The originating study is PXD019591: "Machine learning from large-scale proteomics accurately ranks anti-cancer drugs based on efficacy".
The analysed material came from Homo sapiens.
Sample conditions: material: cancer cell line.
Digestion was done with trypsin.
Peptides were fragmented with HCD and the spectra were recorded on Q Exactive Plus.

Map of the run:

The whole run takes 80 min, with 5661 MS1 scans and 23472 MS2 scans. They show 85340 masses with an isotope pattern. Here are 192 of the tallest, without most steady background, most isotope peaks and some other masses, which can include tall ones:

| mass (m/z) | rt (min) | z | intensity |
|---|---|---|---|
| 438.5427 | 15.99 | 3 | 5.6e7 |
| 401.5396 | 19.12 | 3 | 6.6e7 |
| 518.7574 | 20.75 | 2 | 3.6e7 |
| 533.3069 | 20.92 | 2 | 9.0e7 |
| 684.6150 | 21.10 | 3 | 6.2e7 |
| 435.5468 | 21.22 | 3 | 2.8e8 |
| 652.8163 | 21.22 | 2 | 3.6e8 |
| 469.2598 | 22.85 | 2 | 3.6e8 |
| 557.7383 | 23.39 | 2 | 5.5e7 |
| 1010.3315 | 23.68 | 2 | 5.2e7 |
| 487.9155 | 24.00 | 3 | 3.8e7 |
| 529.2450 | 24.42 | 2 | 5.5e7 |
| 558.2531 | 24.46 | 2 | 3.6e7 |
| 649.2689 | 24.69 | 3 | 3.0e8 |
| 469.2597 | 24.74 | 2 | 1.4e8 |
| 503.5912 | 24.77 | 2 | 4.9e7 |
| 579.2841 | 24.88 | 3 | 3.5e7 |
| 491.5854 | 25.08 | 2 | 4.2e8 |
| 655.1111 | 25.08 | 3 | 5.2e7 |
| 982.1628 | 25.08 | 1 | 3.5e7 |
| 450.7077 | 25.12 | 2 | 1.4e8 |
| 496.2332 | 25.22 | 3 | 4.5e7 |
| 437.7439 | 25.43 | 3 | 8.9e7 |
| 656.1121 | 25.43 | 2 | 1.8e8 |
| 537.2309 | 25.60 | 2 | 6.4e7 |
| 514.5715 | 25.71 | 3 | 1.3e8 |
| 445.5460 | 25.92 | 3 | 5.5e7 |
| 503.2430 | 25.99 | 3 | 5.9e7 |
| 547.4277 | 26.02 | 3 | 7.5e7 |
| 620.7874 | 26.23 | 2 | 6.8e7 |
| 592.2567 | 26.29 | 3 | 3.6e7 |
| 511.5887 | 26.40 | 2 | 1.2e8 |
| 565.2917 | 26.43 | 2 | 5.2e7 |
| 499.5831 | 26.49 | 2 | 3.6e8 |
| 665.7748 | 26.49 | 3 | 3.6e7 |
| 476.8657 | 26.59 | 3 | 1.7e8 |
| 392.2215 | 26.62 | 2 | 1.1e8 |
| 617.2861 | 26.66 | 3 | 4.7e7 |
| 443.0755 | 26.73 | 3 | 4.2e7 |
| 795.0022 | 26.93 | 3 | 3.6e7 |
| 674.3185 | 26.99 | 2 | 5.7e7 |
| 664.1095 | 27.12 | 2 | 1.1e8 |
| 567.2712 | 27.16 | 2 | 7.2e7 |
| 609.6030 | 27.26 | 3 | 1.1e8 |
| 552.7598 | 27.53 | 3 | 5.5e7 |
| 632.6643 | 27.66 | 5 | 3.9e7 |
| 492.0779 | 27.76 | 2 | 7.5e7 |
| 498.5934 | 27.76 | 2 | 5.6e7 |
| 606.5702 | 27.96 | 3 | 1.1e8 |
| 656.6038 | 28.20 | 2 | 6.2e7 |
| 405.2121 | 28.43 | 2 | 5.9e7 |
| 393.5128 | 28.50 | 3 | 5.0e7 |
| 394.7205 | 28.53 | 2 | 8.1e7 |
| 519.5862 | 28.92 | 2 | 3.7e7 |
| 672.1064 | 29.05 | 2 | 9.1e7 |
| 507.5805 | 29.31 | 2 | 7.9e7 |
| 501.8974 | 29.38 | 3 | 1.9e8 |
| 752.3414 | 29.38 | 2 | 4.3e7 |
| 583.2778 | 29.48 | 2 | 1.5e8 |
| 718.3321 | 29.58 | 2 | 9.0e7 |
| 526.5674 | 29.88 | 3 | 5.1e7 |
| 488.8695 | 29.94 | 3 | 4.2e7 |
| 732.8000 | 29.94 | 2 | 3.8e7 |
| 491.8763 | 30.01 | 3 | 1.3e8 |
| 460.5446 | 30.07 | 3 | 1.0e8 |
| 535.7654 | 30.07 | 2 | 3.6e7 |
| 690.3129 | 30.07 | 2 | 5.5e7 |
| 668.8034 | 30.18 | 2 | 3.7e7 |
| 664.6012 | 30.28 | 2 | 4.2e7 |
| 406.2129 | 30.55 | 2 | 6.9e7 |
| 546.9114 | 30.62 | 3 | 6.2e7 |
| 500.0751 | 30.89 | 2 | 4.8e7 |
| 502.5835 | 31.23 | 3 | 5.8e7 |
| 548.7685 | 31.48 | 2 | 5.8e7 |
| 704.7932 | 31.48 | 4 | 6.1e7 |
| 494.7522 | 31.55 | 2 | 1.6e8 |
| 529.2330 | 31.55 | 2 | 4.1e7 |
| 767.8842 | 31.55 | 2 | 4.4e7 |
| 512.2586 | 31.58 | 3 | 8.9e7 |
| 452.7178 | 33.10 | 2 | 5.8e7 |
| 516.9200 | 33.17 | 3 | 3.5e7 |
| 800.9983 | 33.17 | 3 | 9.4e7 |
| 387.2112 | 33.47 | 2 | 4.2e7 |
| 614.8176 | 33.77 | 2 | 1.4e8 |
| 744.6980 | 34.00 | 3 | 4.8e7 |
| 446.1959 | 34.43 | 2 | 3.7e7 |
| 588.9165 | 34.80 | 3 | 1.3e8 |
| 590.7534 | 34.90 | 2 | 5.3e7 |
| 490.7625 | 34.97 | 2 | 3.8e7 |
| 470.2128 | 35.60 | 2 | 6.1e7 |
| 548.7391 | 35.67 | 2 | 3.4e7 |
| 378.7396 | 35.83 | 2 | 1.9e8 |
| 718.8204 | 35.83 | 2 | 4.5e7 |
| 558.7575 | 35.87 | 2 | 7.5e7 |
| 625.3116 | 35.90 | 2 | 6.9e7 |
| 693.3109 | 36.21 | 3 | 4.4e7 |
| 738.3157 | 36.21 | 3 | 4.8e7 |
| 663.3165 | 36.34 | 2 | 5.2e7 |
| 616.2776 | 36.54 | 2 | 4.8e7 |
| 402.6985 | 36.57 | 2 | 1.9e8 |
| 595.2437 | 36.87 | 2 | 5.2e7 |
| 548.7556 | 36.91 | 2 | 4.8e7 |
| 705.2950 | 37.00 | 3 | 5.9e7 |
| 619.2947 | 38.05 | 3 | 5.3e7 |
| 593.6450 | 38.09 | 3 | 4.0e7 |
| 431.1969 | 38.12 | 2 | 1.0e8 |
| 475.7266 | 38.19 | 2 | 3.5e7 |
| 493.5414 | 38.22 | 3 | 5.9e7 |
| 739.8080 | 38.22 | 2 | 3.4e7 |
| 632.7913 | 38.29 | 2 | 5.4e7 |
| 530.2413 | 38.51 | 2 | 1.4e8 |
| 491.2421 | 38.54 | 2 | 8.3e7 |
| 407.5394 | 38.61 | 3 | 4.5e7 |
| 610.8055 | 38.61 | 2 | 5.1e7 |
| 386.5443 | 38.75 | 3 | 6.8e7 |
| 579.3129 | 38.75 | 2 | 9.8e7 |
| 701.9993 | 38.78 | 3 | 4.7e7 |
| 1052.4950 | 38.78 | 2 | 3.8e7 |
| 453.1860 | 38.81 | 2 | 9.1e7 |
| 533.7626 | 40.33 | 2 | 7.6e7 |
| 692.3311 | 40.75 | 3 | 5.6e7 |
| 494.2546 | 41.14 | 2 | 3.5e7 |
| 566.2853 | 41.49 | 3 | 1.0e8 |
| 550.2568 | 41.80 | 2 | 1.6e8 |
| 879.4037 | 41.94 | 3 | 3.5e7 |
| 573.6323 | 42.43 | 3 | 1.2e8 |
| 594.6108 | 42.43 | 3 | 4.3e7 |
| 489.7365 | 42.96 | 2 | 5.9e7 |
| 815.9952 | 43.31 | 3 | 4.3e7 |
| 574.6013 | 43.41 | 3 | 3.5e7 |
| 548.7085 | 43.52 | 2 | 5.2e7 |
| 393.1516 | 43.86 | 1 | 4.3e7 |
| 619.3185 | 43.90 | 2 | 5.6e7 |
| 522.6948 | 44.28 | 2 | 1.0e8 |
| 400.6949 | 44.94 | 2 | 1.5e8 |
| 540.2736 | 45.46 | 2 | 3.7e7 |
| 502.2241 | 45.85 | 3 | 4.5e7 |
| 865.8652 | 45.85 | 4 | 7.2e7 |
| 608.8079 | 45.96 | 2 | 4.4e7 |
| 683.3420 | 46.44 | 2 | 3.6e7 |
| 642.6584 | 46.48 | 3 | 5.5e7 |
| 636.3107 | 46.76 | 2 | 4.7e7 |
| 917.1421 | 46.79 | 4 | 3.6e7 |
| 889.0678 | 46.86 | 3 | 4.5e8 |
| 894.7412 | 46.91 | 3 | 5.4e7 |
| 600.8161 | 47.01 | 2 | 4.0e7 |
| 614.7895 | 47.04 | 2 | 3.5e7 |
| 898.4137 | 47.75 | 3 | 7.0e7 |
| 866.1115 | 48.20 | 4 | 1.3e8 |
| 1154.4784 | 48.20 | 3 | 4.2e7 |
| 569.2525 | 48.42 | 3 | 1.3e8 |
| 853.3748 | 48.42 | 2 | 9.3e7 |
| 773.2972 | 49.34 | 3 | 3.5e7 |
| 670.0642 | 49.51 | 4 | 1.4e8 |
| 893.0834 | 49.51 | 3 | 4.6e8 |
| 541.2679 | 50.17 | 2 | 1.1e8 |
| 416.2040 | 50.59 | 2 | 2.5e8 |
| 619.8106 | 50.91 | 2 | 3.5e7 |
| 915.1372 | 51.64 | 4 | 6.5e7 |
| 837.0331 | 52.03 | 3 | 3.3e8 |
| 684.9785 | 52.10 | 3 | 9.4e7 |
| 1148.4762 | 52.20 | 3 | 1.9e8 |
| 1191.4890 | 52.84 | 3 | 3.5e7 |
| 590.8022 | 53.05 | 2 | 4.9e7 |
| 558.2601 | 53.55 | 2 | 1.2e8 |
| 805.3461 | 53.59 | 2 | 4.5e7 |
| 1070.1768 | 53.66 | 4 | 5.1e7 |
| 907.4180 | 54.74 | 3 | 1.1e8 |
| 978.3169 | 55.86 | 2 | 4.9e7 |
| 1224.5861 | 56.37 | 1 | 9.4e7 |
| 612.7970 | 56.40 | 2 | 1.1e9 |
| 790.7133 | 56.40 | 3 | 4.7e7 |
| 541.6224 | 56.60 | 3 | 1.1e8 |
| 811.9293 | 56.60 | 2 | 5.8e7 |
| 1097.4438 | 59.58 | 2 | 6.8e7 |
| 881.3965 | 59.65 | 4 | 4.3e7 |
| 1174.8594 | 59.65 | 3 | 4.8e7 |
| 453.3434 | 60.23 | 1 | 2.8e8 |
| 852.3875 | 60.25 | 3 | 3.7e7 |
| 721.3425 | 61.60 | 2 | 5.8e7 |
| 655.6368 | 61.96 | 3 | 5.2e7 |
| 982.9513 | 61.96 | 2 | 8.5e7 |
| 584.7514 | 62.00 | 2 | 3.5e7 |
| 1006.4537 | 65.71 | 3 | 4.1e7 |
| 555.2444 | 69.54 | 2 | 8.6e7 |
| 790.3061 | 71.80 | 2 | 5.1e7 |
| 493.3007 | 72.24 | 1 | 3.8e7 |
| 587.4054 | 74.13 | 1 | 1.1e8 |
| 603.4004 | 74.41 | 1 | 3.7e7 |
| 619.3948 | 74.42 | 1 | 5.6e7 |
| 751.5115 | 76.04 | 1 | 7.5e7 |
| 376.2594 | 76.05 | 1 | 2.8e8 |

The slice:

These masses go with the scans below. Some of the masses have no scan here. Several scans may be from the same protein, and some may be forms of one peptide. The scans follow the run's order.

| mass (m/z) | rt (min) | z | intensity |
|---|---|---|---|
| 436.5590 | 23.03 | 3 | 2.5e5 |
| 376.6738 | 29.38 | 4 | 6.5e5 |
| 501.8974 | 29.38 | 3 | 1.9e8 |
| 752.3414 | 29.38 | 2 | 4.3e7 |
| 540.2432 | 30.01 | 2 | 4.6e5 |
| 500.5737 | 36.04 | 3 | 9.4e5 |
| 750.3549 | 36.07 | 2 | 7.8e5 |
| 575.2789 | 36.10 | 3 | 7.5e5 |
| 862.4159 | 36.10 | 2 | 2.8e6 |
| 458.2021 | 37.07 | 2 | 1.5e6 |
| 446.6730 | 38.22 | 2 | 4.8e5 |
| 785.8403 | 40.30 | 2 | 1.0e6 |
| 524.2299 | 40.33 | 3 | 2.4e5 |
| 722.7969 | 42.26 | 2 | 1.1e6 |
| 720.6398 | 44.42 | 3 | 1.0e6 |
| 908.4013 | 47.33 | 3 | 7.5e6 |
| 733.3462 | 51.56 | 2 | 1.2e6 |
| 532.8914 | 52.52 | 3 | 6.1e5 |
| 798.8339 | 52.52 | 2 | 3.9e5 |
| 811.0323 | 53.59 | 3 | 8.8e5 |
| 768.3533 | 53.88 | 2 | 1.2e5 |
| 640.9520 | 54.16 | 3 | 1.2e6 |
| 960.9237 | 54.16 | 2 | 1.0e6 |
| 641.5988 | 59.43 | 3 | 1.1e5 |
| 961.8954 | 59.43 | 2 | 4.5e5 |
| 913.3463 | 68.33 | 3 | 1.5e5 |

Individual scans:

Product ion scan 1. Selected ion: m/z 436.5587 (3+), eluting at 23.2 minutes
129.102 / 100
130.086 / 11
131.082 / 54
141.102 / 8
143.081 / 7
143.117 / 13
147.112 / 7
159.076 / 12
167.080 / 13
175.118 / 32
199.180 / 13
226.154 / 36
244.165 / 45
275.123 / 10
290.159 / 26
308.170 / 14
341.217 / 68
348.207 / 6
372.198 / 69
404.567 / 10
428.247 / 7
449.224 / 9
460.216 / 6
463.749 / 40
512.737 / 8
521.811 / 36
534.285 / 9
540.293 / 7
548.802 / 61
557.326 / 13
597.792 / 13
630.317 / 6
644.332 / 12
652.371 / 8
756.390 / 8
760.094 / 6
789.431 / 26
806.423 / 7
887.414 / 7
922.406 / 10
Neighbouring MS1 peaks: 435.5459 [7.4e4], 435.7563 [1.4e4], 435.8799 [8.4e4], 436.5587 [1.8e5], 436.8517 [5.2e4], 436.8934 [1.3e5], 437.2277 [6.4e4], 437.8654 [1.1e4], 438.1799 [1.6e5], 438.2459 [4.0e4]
Candidate peptides:
- IGIHHKNS(ph)PPK (near certain, 99%)
Source protein: Angiogenic factor with G patch and FHA domains 1 (AGGF1, Q8N302)
Assigned peaks: y1-H2O at 129.102 | y1-NH3 at 130.086 | a2 at 143.117 | y1 at 147.112 | y2-H2O at 226.154 | y2 at 244.165 | internal-GIH at 308.170 | y3 at 341.217 | y8-H3PO4++ at 463.749 | y8++ at 512.737 | y10-H3PO4++ at 548.802 | y10++ at 597.792 | y6-H3PO4 at 652.371 | y7-H3PO4 at 789.431 | y7 at 887.414

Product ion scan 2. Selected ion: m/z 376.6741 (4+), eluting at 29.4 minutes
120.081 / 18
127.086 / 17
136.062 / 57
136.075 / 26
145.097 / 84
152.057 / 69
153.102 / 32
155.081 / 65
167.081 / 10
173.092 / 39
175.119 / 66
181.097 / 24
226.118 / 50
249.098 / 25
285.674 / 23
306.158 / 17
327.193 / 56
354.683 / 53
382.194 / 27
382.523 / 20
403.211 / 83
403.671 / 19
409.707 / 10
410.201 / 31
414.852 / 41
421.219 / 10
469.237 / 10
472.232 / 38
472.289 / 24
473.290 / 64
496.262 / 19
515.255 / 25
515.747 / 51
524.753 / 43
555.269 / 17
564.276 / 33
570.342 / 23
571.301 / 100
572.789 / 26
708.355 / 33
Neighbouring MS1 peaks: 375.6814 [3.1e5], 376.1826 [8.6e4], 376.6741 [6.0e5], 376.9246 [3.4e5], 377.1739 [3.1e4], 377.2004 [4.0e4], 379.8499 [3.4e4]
Candidate peptides:
- ATAPQTQHVS(ph)PMR (near certain, 99%)
Source protein: Elongation factor 1-delta (EEF1D, P29692)
Assigned peaks: a2 at 145.097 | b2-H2O at 155.081 | b2 at 173.092 | y1 at 175.119 | b3-H2O at 226.118 | y2 at 306.158 | y6-H3PO4++ at 354.683 | y3 at 403.211 | y6++ at 403.671 | b5 at 469.237 | y4-H3PO4 at 472.232 | y5-H3PO4 at 571.301 | y6-H3PO4 at 708.355

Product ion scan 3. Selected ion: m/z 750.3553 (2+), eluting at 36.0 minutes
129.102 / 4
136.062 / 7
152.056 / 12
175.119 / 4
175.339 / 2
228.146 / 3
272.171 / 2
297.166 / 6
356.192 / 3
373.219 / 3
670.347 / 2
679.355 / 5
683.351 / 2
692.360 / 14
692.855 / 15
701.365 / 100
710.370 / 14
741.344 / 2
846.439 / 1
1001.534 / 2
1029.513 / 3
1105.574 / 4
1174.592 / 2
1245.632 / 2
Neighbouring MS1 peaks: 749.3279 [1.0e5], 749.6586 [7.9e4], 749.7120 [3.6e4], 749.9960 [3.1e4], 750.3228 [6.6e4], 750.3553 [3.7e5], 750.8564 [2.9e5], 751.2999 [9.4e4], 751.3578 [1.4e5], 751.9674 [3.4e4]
Candidate peptides:
- RAS(ph)GTTAGTMLPTR (very likely, 85%)
Source protein: Isoform 2 of Diacylglycerol kinase zeta (DGKZ, Q13574-1)
Assigned peaks: y1 at 175.119 | b2 at 228.146 | b3-H3PO4 at 297.166 | y3-NH3 at 356.192 | y3 at 373.219 | precursor-H3PO4++ at 701.365 | precursor-H2O++ at 741.344 | y8 at 846.439 | b11-H3PO4 at 1029.513 | y11 at 1105.574 | y12-H3PO4 at 1174.592 | y13-H3PO4 at 1245.632

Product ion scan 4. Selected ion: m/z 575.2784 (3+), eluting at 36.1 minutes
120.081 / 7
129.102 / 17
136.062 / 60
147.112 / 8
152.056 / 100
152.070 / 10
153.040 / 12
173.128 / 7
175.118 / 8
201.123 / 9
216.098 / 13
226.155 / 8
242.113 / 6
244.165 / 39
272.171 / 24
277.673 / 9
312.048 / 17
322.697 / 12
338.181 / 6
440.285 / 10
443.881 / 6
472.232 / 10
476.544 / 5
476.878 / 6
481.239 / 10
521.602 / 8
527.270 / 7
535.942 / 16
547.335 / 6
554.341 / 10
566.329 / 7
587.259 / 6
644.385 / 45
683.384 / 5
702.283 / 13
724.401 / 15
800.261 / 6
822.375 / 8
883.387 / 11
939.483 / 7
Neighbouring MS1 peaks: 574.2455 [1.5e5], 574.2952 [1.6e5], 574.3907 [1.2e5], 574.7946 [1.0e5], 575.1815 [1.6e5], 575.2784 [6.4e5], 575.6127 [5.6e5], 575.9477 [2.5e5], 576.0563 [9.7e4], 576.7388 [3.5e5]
Candidate peptides:
- ISTASQVSQGTGS(ph)PVPK (very likely, 85%)
Source protein: YEATS domain-containing protein 2 (YEATS2, Q9ULM3)
Assigned peaks: y1-H2O at 129.102 | y1 at 147.112 | a2 at 173.128 | b2 at 201.123 | y2-H2O at 226.155 | y2 at 244.165 | y4 at 440.285 | y6-H3PO4 at 566.329 | y8-H3PO4 at 724.401 | y8 at 822.375 | y10-H3PO4 at 939.483

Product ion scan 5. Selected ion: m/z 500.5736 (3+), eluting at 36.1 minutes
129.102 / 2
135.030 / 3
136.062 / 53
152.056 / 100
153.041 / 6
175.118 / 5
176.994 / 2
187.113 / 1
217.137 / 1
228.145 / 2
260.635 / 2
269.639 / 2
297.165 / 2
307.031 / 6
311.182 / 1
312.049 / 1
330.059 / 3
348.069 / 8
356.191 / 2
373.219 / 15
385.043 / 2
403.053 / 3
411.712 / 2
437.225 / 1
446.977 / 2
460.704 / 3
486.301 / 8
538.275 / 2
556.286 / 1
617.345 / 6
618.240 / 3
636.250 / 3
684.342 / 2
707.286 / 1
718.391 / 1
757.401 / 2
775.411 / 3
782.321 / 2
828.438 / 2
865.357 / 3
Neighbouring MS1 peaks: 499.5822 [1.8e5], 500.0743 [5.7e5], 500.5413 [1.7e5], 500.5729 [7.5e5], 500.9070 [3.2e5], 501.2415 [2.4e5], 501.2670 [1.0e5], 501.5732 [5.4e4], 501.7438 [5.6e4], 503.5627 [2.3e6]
The same neutral mass as scan 3, at another charge and at about the same time. Shared peaks include that scan's b2, y1 and y3.
Candidate peptides:
- RAS(ph)GTTAGTMLPTR (likely, 70%)
- RASGT(ph)TAGTMLPTR (long shot, 20%)
- RASGTT(ph)AGTMLPTR (long shot, 5%)
The peaks do not settle the modification site.
Source protein: Isoform 2 of Diacylglycerol kinase zeta (DGKZ, Q13574-1)
Assigned peaks (top candidate): y1 at 175.118 | y3++ at 187.113 | b2 at 228.145 | b3-H3PO4 at 297.165 | y3-NH3 at 356.191 | y3 at 373.219 | y4 at 486.301 | b6-H3PO4 at 556.286 | y5 at 617.345 | b6-H2O at 636.250 | b8-H3PO4 at 684.342 | b7-H2O at 707.286 | y6 at 718.391 | y7-H2O at 757.401 | y7 at 775.411 | b8 at 782.321 | y8-H2O at 828.438 | b9-H2O at 865.357

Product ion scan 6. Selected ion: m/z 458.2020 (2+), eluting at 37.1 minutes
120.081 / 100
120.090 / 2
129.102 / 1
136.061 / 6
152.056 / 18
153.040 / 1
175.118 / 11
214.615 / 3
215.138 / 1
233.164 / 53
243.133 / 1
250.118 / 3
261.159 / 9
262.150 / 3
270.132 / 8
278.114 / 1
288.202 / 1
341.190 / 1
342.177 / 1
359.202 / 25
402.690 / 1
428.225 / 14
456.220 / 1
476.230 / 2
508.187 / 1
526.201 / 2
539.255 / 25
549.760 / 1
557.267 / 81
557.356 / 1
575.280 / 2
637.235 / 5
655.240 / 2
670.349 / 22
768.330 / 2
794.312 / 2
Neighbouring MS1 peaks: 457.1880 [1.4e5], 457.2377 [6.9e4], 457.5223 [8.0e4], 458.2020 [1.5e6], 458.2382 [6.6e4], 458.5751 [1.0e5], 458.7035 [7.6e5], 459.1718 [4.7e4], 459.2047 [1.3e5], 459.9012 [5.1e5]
Candidate peptides:
- FLES(ph)PSR (near certain, 99%)
Source protein: YEATS domain-containing protein 2 (YEATS2, Q9ULM3)
Assigned peaks: immonium F at 120.081 | y1 at 175.118 | y4-H3PO4++ at 214.615 | internal-LE-CO at 215.138 | a2 at 233.164 | internal-LE at 243.133 | b2 at 261.159 | y2 at 262.150 | y3-H2O at 341.190 | y3-NH3 at 342.177 | y3 at 359.202 | y4-H3PO4 at 428.225 | y4-H2O at 508.187 | y4 at 526.201 | y5-H3PO4 at 557.267 | y5-H2O at 637.235 | y5 at 655.240 | y6-H3PO4 at 670.349 | y6 at 768.330

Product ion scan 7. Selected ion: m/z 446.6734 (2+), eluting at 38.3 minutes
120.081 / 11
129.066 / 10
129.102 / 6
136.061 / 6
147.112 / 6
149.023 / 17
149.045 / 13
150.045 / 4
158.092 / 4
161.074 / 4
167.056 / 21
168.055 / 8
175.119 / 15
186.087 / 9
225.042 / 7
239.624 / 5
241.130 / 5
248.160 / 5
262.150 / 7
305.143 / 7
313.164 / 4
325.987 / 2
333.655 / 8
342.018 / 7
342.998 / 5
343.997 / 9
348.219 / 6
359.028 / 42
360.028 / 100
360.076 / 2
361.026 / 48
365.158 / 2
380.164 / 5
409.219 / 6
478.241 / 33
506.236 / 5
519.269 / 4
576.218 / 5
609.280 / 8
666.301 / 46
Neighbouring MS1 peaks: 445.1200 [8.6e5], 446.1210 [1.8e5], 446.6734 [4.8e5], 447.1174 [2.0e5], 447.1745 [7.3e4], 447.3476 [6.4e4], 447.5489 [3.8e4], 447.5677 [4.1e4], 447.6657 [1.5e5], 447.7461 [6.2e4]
Candidate peptides:
- GAGMS(ph)FSR (near certain, 99%)
Source protein: E3 ubiquitin-protein ligase RNF123 (RNF123, Q5XPI4)
Assigned peaks: immonium F at 120.081 | b2 at 129.066 | a3 at 158.092 | y1 at 175.119 | b3 at 186.087 | y4-H3PO4++ at 239.624 | y2 at 262.150 | y5-H3PO4++ at 305.143 | y6-H3PO4++ at 333.655 | y3 at 409.219 | y4-H3PO4 at 478.241 | y4 at 576.218 | y5-H3PO4 at 609.280 | y6-H3PO4 at 666.301

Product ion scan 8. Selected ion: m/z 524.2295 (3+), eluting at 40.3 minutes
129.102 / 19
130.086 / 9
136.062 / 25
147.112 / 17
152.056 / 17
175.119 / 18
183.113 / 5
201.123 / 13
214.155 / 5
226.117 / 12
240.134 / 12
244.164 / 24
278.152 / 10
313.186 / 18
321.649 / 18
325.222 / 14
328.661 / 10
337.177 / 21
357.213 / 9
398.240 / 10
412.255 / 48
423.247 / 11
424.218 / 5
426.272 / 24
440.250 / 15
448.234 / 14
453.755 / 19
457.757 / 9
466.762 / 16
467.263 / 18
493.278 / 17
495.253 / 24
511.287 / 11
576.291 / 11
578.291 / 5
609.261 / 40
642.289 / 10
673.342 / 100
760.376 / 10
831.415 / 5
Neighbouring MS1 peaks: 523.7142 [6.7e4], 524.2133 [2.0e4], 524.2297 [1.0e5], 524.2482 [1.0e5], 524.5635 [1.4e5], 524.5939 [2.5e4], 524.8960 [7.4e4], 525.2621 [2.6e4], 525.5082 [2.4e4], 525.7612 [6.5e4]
Candidate peptides:
- S(ph)PSVAAM(ox)ASPQLC(cam)R (very likely, 85%)
- SPS(ph)VAAM(ox)ASPQLC(cam)R (long shot, 10%)
The peaks do not settle the modification site.
Source protein: Isoform 2 of 3-mercaptopyruvate sulfurtransferase (MPST, P25325-2)
Assigned peaks (top candidate): y1 at 175.119 | y5-NH3++ at 328.661 | y5++ at 337.177 | b5-H3PO4 at 424.218 | y3 at 448.234 | b6-H3PO4 at 495.253 | y4 at 576.291 | b7-H3PO4 at 642.289 | y5 at 673.342 | y6 at 760.376 | y7 at 831.415

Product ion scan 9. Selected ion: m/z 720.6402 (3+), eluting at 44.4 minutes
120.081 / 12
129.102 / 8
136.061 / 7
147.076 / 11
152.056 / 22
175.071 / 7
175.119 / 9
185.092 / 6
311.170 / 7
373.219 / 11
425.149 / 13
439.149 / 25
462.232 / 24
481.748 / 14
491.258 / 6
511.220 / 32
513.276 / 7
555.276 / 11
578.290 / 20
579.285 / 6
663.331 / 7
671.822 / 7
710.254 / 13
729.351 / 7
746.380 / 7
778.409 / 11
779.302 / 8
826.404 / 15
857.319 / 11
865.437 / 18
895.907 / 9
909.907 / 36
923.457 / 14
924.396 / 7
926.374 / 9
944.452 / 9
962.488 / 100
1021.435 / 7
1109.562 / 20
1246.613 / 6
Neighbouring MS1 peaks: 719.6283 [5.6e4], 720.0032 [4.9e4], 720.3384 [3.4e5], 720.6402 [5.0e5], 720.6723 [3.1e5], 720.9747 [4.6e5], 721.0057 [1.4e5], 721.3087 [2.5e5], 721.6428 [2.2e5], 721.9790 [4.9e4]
Candidate peptides:
- SSPS(ph)TENMHFPSSISSQTR (likely, 65%)
- SSPST(ph)ENMHFPSSISSQTR (long shot, 35%)
The peaks do not settle the modification site.
Source protein: C-myc promoter-binding protein (DENND4A, Q7Z401)
Assigned peaks (top candidate): immonium F at 120.081 | a2 at 147.076 | b2 at 175.071 | y1 at 175.119 | internal-SP at 185.092 | y9++ at 481.748 | y4 at 491.258 | y10++ at 555.276 | y5 at 578.290 | y7 at 778.409 | y8 at 865.437 | y16-H3PO4++ at 895.907 | y9 at 962.488 | y10 at 1109.562 | y11 at 1246.613

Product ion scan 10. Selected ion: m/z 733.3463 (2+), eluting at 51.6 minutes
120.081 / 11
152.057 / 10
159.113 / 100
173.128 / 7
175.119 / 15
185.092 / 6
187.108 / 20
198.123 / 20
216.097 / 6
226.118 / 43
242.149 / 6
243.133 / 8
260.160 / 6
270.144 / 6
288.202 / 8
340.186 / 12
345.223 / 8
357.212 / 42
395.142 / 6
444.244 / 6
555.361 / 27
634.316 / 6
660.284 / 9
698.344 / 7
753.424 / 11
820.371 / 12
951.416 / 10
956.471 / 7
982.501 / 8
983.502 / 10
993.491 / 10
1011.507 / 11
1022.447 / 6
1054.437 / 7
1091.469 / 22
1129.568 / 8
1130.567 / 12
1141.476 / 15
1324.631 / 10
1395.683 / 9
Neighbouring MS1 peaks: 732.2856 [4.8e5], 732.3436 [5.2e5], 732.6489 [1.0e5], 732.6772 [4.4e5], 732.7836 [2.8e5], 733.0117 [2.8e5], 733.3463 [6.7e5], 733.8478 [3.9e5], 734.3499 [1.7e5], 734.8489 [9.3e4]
Candidate peptides:
- ARS(ph)PSVAAMASPQL (very likely, 85%)
Source protein: Isoform 2 of 3-mercaptopyruvate sulfurtransferase (MPST, P25325-2)
Assigned peaks: y2-H2O at 242.149 | y2-NH3 at 243.133 | y2 at 260.160 | y3-NH3 at 340.186 | y3 at 357.212 | b3 at 395.142 | y4 at 444.244 | b6-H2O at 660.284 | b8 at 820.371 | b9 at 951.416 | b11-H3PO4 at 1011.507 | b10 at 1022.447 | b11-H2O at 1091.469

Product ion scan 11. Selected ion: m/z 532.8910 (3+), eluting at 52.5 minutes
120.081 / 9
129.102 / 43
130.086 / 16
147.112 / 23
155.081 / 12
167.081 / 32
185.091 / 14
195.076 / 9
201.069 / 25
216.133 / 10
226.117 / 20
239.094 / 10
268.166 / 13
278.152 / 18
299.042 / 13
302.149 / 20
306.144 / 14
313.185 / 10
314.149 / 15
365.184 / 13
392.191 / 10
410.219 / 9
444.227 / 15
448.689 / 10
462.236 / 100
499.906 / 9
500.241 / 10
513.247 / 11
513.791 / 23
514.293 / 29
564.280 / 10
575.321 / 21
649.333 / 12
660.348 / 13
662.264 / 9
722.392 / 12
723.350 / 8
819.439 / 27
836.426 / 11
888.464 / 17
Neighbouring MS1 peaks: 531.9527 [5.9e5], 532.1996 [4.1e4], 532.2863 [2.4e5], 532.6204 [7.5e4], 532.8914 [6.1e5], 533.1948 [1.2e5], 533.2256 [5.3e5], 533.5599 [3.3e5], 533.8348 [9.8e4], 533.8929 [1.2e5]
Candidate peptides:
- MS(ph)PSKS(ph)PFLPSMK (very likely, 95%)
Source protein: AT-rich interactive domain-containing protein 1B (ARID1B, Q8NFD5)
Assigned peaks: immonium F at 120.081 | y1-H2O at 129.102 | y1-NH3 at 130.086 | y1 at 147.112 | internal-PS-H2O at 167.081 | internal-PS at 185.091 | b2-H3PO4 at 201.069 | internal-SK at 216.133 | y2 at 278.152 | b2 at 299.042 | internal-PSK at 313.185 | y3 at 365.184 | y7++ at 410.219 | y4-H2O at 444.227 | y4 at 462.236 | b5-H3PO4 at 513.247 | y5 at 575.321 | y6 at 722.392 | y7 at 819.439 | y8-H3PO4 at 888.464

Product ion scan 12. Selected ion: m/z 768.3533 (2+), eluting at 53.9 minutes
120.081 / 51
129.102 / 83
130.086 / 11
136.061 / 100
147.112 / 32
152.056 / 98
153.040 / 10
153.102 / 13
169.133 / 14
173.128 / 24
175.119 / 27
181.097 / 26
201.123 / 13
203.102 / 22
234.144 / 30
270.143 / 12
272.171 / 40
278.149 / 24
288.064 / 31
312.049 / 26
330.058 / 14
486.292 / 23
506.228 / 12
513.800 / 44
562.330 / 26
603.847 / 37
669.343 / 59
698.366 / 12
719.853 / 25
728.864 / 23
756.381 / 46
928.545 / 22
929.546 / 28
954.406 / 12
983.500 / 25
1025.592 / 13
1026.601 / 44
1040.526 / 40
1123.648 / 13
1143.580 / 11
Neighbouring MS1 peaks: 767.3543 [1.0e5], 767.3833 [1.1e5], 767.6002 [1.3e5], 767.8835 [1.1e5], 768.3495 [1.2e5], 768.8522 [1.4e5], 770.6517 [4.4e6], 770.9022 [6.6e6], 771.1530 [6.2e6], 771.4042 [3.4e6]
Candidate peptides:
- SLS(ph)QGNLSPNWPR (very likely, 90%)
- S(ph)LSQGNLSPNWPR (long shot, 5%)
The peaks do not settle the modification site.
Source protein: Rho GTPase-activating protein 6 (ARHGAP6, O43182)
Assigned peaks (top candidate): a2 at 173.128 | y1 at 175.119 | b2 at 201.123 | b3-H3PO4 at 270.143 | y2 at 272.171 | y5 at 669.343 | y6 at 756.381 | y8 at 983.500 | y9 at 1040.526

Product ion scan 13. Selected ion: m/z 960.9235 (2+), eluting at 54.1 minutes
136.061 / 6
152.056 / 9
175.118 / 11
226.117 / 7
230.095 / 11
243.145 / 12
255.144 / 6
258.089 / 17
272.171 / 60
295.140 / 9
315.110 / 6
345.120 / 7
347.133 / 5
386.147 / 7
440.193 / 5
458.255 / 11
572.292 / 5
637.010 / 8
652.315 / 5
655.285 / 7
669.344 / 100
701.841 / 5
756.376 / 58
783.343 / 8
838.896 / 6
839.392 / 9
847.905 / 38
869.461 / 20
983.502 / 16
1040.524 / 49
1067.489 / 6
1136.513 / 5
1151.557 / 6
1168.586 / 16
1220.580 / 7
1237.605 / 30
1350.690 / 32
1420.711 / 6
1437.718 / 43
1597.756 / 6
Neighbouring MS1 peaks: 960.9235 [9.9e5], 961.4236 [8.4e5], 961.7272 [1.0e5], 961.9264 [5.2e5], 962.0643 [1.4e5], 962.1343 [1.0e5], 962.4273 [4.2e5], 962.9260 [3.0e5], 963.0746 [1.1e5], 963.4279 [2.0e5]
Compared with scan 12, the neutral mass is about 385.14 Da heavier. The peaks in common include that scan's y1, y2, y5, y6, y8 and y9.
Candidate peptides:
- AGPC(cam)SLS(ph)QGNLSPNWPR (near certain, 99%)
Source protein: Rho GTPase-activating protein 6 (ARHGAP6, O43182)
Assigned peaks: y1 at 175.118 | b3 at 226.117 | internal-PC(cam)-CO at 230.095 | y2-NH3 at 255.144 | internal-PC(cam) at 258.089 | y2 at 272.171 | internal-GPC(cam) at 315.110 | internal-PC(cam)S at 345.120 | b4 at 386.147 | y4 at 572.292 | y5-NH3 at 652.315 | b7-H3PO4 at 655.285 | y5 at 669.344 | y6 at 756.376 | b8-H3PO4 at 783.343 | y15-H3PO4++ at 847.905 | y7 at 869.461 | y8 at 983.502 | y9 at 1040.524 | b11-H3PO4 at 1067.489 | y10-NH3 at 1151.557 | y10 at 1168.586 | y11-H3PO4 at 1237.605 | y12-H3PO4 at 1350.690 | y13-H3PO4 at 1437.718 | y14-H3PO4 at 1597.756

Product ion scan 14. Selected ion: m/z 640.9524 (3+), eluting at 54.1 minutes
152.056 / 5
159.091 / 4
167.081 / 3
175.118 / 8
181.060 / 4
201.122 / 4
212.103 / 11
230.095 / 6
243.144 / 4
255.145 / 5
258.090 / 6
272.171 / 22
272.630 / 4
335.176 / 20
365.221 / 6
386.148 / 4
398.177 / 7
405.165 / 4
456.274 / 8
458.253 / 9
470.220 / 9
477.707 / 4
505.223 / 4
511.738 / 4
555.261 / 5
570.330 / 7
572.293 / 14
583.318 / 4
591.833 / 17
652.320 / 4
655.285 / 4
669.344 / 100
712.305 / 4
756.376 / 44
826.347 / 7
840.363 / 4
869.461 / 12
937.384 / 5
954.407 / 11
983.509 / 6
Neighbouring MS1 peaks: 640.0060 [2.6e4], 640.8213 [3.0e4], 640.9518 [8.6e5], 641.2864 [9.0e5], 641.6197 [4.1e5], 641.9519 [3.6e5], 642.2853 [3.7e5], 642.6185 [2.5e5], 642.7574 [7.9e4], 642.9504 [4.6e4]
Same neutral mass as scan 13, at another charge and at about the same time. Shared peaks include that scan's b4, y1, y2, y4, y5, y6, y7 and y8.
Candidate peptides:
- AGPC(cam)SLS(ph)QGNLSPNWPR (likely, 65%)
- AGPC(cam)S(ph)LSQGNLSPNWPR (long shot, 30%)
The peaks do not settle the modification site.
Source protein: Rho GTPase-activating protein 6 (ARHGAP6, O43182)
Assigned peaks (top candidate): immonium W at 159.091 | y1 at 175.118 | internal-SL at 201.122 | internal-PN at 212.103 | internal-PC(cam)-CO at 230.095 | y2-NH3 at 255.145 | internal-PC(cam) at 258.090 | y2 at 272.171 | y5++ at 335.176 | b4 at 386.148 | y3 at 458.253 | y4-NH3 at 555.261 | y4 at 572.293 | y5-NH3 at 652.320 | b7-H3PO4 at 655.285 | y5 at 669.344 | y6 at 756.376 | b9-H3PO4 at 840.363 | y7 at 869.461 | b10-H3PO4 at 954.407 | y8 at 983.509

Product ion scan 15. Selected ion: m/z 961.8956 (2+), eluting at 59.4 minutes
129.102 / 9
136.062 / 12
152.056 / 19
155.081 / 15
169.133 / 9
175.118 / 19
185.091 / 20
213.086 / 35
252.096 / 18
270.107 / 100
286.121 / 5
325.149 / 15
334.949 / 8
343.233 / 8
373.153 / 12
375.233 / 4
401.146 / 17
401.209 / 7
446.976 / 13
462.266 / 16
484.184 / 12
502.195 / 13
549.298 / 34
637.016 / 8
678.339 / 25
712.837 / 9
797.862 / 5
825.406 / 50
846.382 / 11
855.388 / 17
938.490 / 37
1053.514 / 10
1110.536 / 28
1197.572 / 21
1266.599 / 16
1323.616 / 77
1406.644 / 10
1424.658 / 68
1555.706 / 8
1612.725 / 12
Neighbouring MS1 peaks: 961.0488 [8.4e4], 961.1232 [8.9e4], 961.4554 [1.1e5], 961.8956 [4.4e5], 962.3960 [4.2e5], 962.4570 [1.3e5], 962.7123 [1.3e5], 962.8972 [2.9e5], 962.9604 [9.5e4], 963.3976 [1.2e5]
Candidate peptides:
- DPGMTGS(ph)SGDIFESSSLR (near certain, 98%)
Source protein: Rho GTPase-activating protein 6 (ARHGAP6, O43182)
Assigned peaks: internal-PG at 155.081 | y1 at 175.118 | a2 at 185.091 | b2 at 213.086 | b3-H2O at 252.096 | b3 at 270.107 | internal-PGM at 286.121 | a4 at 373.153 | y3 at 375.233 | b4 at 401.146 | y4 at 462.266 | b5-H2O at 484.184 | b5 at 502.195 | y5 at 549.298 | y6 at 678.339 | y14-H3PO4++ at 712.837 | y7 at 825.406 | y17-H3PO4++ at 855.388 | y8 at 938.490 | y9 at 1053.514 | y10 at 1110.536 | y11 at 1197.572 | y12-H3PO4 at 1266.599 | y13-H3PO4 at 1323.616 | y14-H3PO4 at 1424.658 | y15-H3PO4 at 1555.706 | y16-H3PO4 at 1612.725

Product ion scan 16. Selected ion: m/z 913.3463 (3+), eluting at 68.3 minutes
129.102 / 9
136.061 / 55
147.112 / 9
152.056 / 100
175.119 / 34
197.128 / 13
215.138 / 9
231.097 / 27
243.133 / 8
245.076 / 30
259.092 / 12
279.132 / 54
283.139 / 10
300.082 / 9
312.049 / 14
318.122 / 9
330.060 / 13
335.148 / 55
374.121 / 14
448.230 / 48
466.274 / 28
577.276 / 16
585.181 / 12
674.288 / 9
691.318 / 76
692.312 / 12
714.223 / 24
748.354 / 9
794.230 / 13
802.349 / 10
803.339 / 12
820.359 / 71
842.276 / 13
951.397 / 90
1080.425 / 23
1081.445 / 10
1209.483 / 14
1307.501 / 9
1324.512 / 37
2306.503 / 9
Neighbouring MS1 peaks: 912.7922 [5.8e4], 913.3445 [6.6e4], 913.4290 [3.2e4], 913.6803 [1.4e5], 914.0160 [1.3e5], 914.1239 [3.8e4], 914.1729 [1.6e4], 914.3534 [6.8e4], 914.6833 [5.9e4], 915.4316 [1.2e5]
Candidate peptides:
- SSSDDEEQLT(ph)ELDEEMENEIC(cam)R (long shot, 30%)
- SS(ph)SDDEEQLTELDEEMENEIC(cam)R (long shot, 25%)
- SSS(ph)DDEEQLTELDEEMENEIC(cam)R (long shot, 25%)
- S(ph)SSDDEEQLTELDEEMENEIC(cam)R (long shot, 10%)
The peaks do not settle the modification site.
Source protein: Protein SAAL1 (SAAL1, Q96ER3)
Assigned peaks (top candidate): y1 at 175.119 | internal-EL-CO at 215.138 | internal-EE-CO at 231.097 | internal-EL at 243.133 | internal-DE at 245.076 | internal-EE at 259.092 | y2-NH3 at 318.122 | y2 at 335.148 | internal-DEE at 374.121 | y3 at 448.230 | y4 at 577.276 | y5-NH3 at 674.288 | y5 at 691.318 | y6-H2O at 802.349 | y6-NH3 at 803.339 | y6 at 820.359 | y7 at 951.397 | y9 at 1209.483 | y10 at 1324.512

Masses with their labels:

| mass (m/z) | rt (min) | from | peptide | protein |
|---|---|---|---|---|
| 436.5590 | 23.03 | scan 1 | IGIHHKNS(ph)PPK | AGGF1 |
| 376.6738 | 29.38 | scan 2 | ATAPQTQHVS(ph)PMR | EEF1D |
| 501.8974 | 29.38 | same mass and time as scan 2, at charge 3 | ATAPQTQHVS(ph)PMR | EEF1D |
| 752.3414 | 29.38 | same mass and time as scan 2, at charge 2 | ATAPQTQHVS(ph)PMR | EEF1D |
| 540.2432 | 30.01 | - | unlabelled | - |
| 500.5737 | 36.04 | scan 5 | RAS(ph)GTTAGTMLPTR (site uncertain) | DGKZ |
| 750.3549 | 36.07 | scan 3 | RAS(ph)GTTAGTMLPTR | DGKZ |
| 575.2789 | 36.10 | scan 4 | ISTASQVSQGTGS(ph)PVPK | YEATS2 |
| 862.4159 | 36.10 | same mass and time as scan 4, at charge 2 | ISTASQVSQGTGS(ph)PVPK | YEATS2 |
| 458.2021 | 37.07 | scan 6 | FLES(ph)PSR | YEATS2 |
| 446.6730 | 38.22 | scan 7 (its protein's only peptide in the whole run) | GAGMS(ph)FSR | RNF123 (rests on one peptide) |
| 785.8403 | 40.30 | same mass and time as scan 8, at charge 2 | S(ph)PSVAAM(ox)ASPQLC(cam)R (site uncertain) | MPST |
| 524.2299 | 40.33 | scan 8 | S(ph)PSVAAM(ox)ASPQLC(cam)R (site uncertain) | MPST |
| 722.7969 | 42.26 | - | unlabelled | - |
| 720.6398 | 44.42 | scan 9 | SSPS(ph)TENMHFPSSISSQTR (site uncertain) | DENND4A |
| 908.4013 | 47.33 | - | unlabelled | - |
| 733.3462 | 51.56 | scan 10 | ARS(ph)PSVAAMASPQL | MPST |
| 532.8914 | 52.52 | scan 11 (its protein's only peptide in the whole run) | MS(ph)PSKS(ph)PFLPSMK | ARID1B (rests on one peptide) |
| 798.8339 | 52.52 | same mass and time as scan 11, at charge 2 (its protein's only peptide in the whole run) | MS(ph)PSKS(ph)PFLPSMK | ARID1B (rests on one peptide) |
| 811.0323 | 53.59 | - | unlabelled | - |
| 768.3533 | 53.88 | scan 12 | SLS(ph)QGNLSPNWPR (site uncertain) | ARHGAP6 |
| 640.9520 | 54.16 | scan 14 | AGPC(cam)SLS(ph)QGNLSPNWPR (site uncertain) | ARHGAP6 |
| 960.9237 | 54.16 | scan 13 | AGPC(cam)SLS(ph)QGNLSPNWPR | ARHGAP6 |
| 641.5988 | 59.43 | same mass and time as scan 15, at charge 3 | DPGMTGS(ph)SGDIFESSSLR | ARHGAP6 |
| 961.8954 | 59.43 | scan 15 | DPGMTGS(ph)SGDIFESSSLR | ARHGAP6 |
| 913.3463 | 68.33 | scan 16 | SSSDDEEQLT(ph)ELDEEMENEIC(cam)R (site uncertain) | SAAL1 |

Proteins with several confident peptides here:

- Scans 4 and 6: 2 peptides of YEATS domain-containing protein 2 (YEATS2, Q9ULM3). These scans cover residues 115-121 and 524-540 of its 1422 residues.
- Scans 8 and 10: 2 peptides of Isoform 2 of 3-mercaptopyruvate sulfurtransferase (MPST, P25325-2). These scans cover residues 13-28 of its 317 residues.
- Scans 12, 13, 14 and 15: 3 peptides of Rho GTPase-activating protein 6 (ARHGAP6, O43182). These scans cover residues 748-782 of its 974 residues.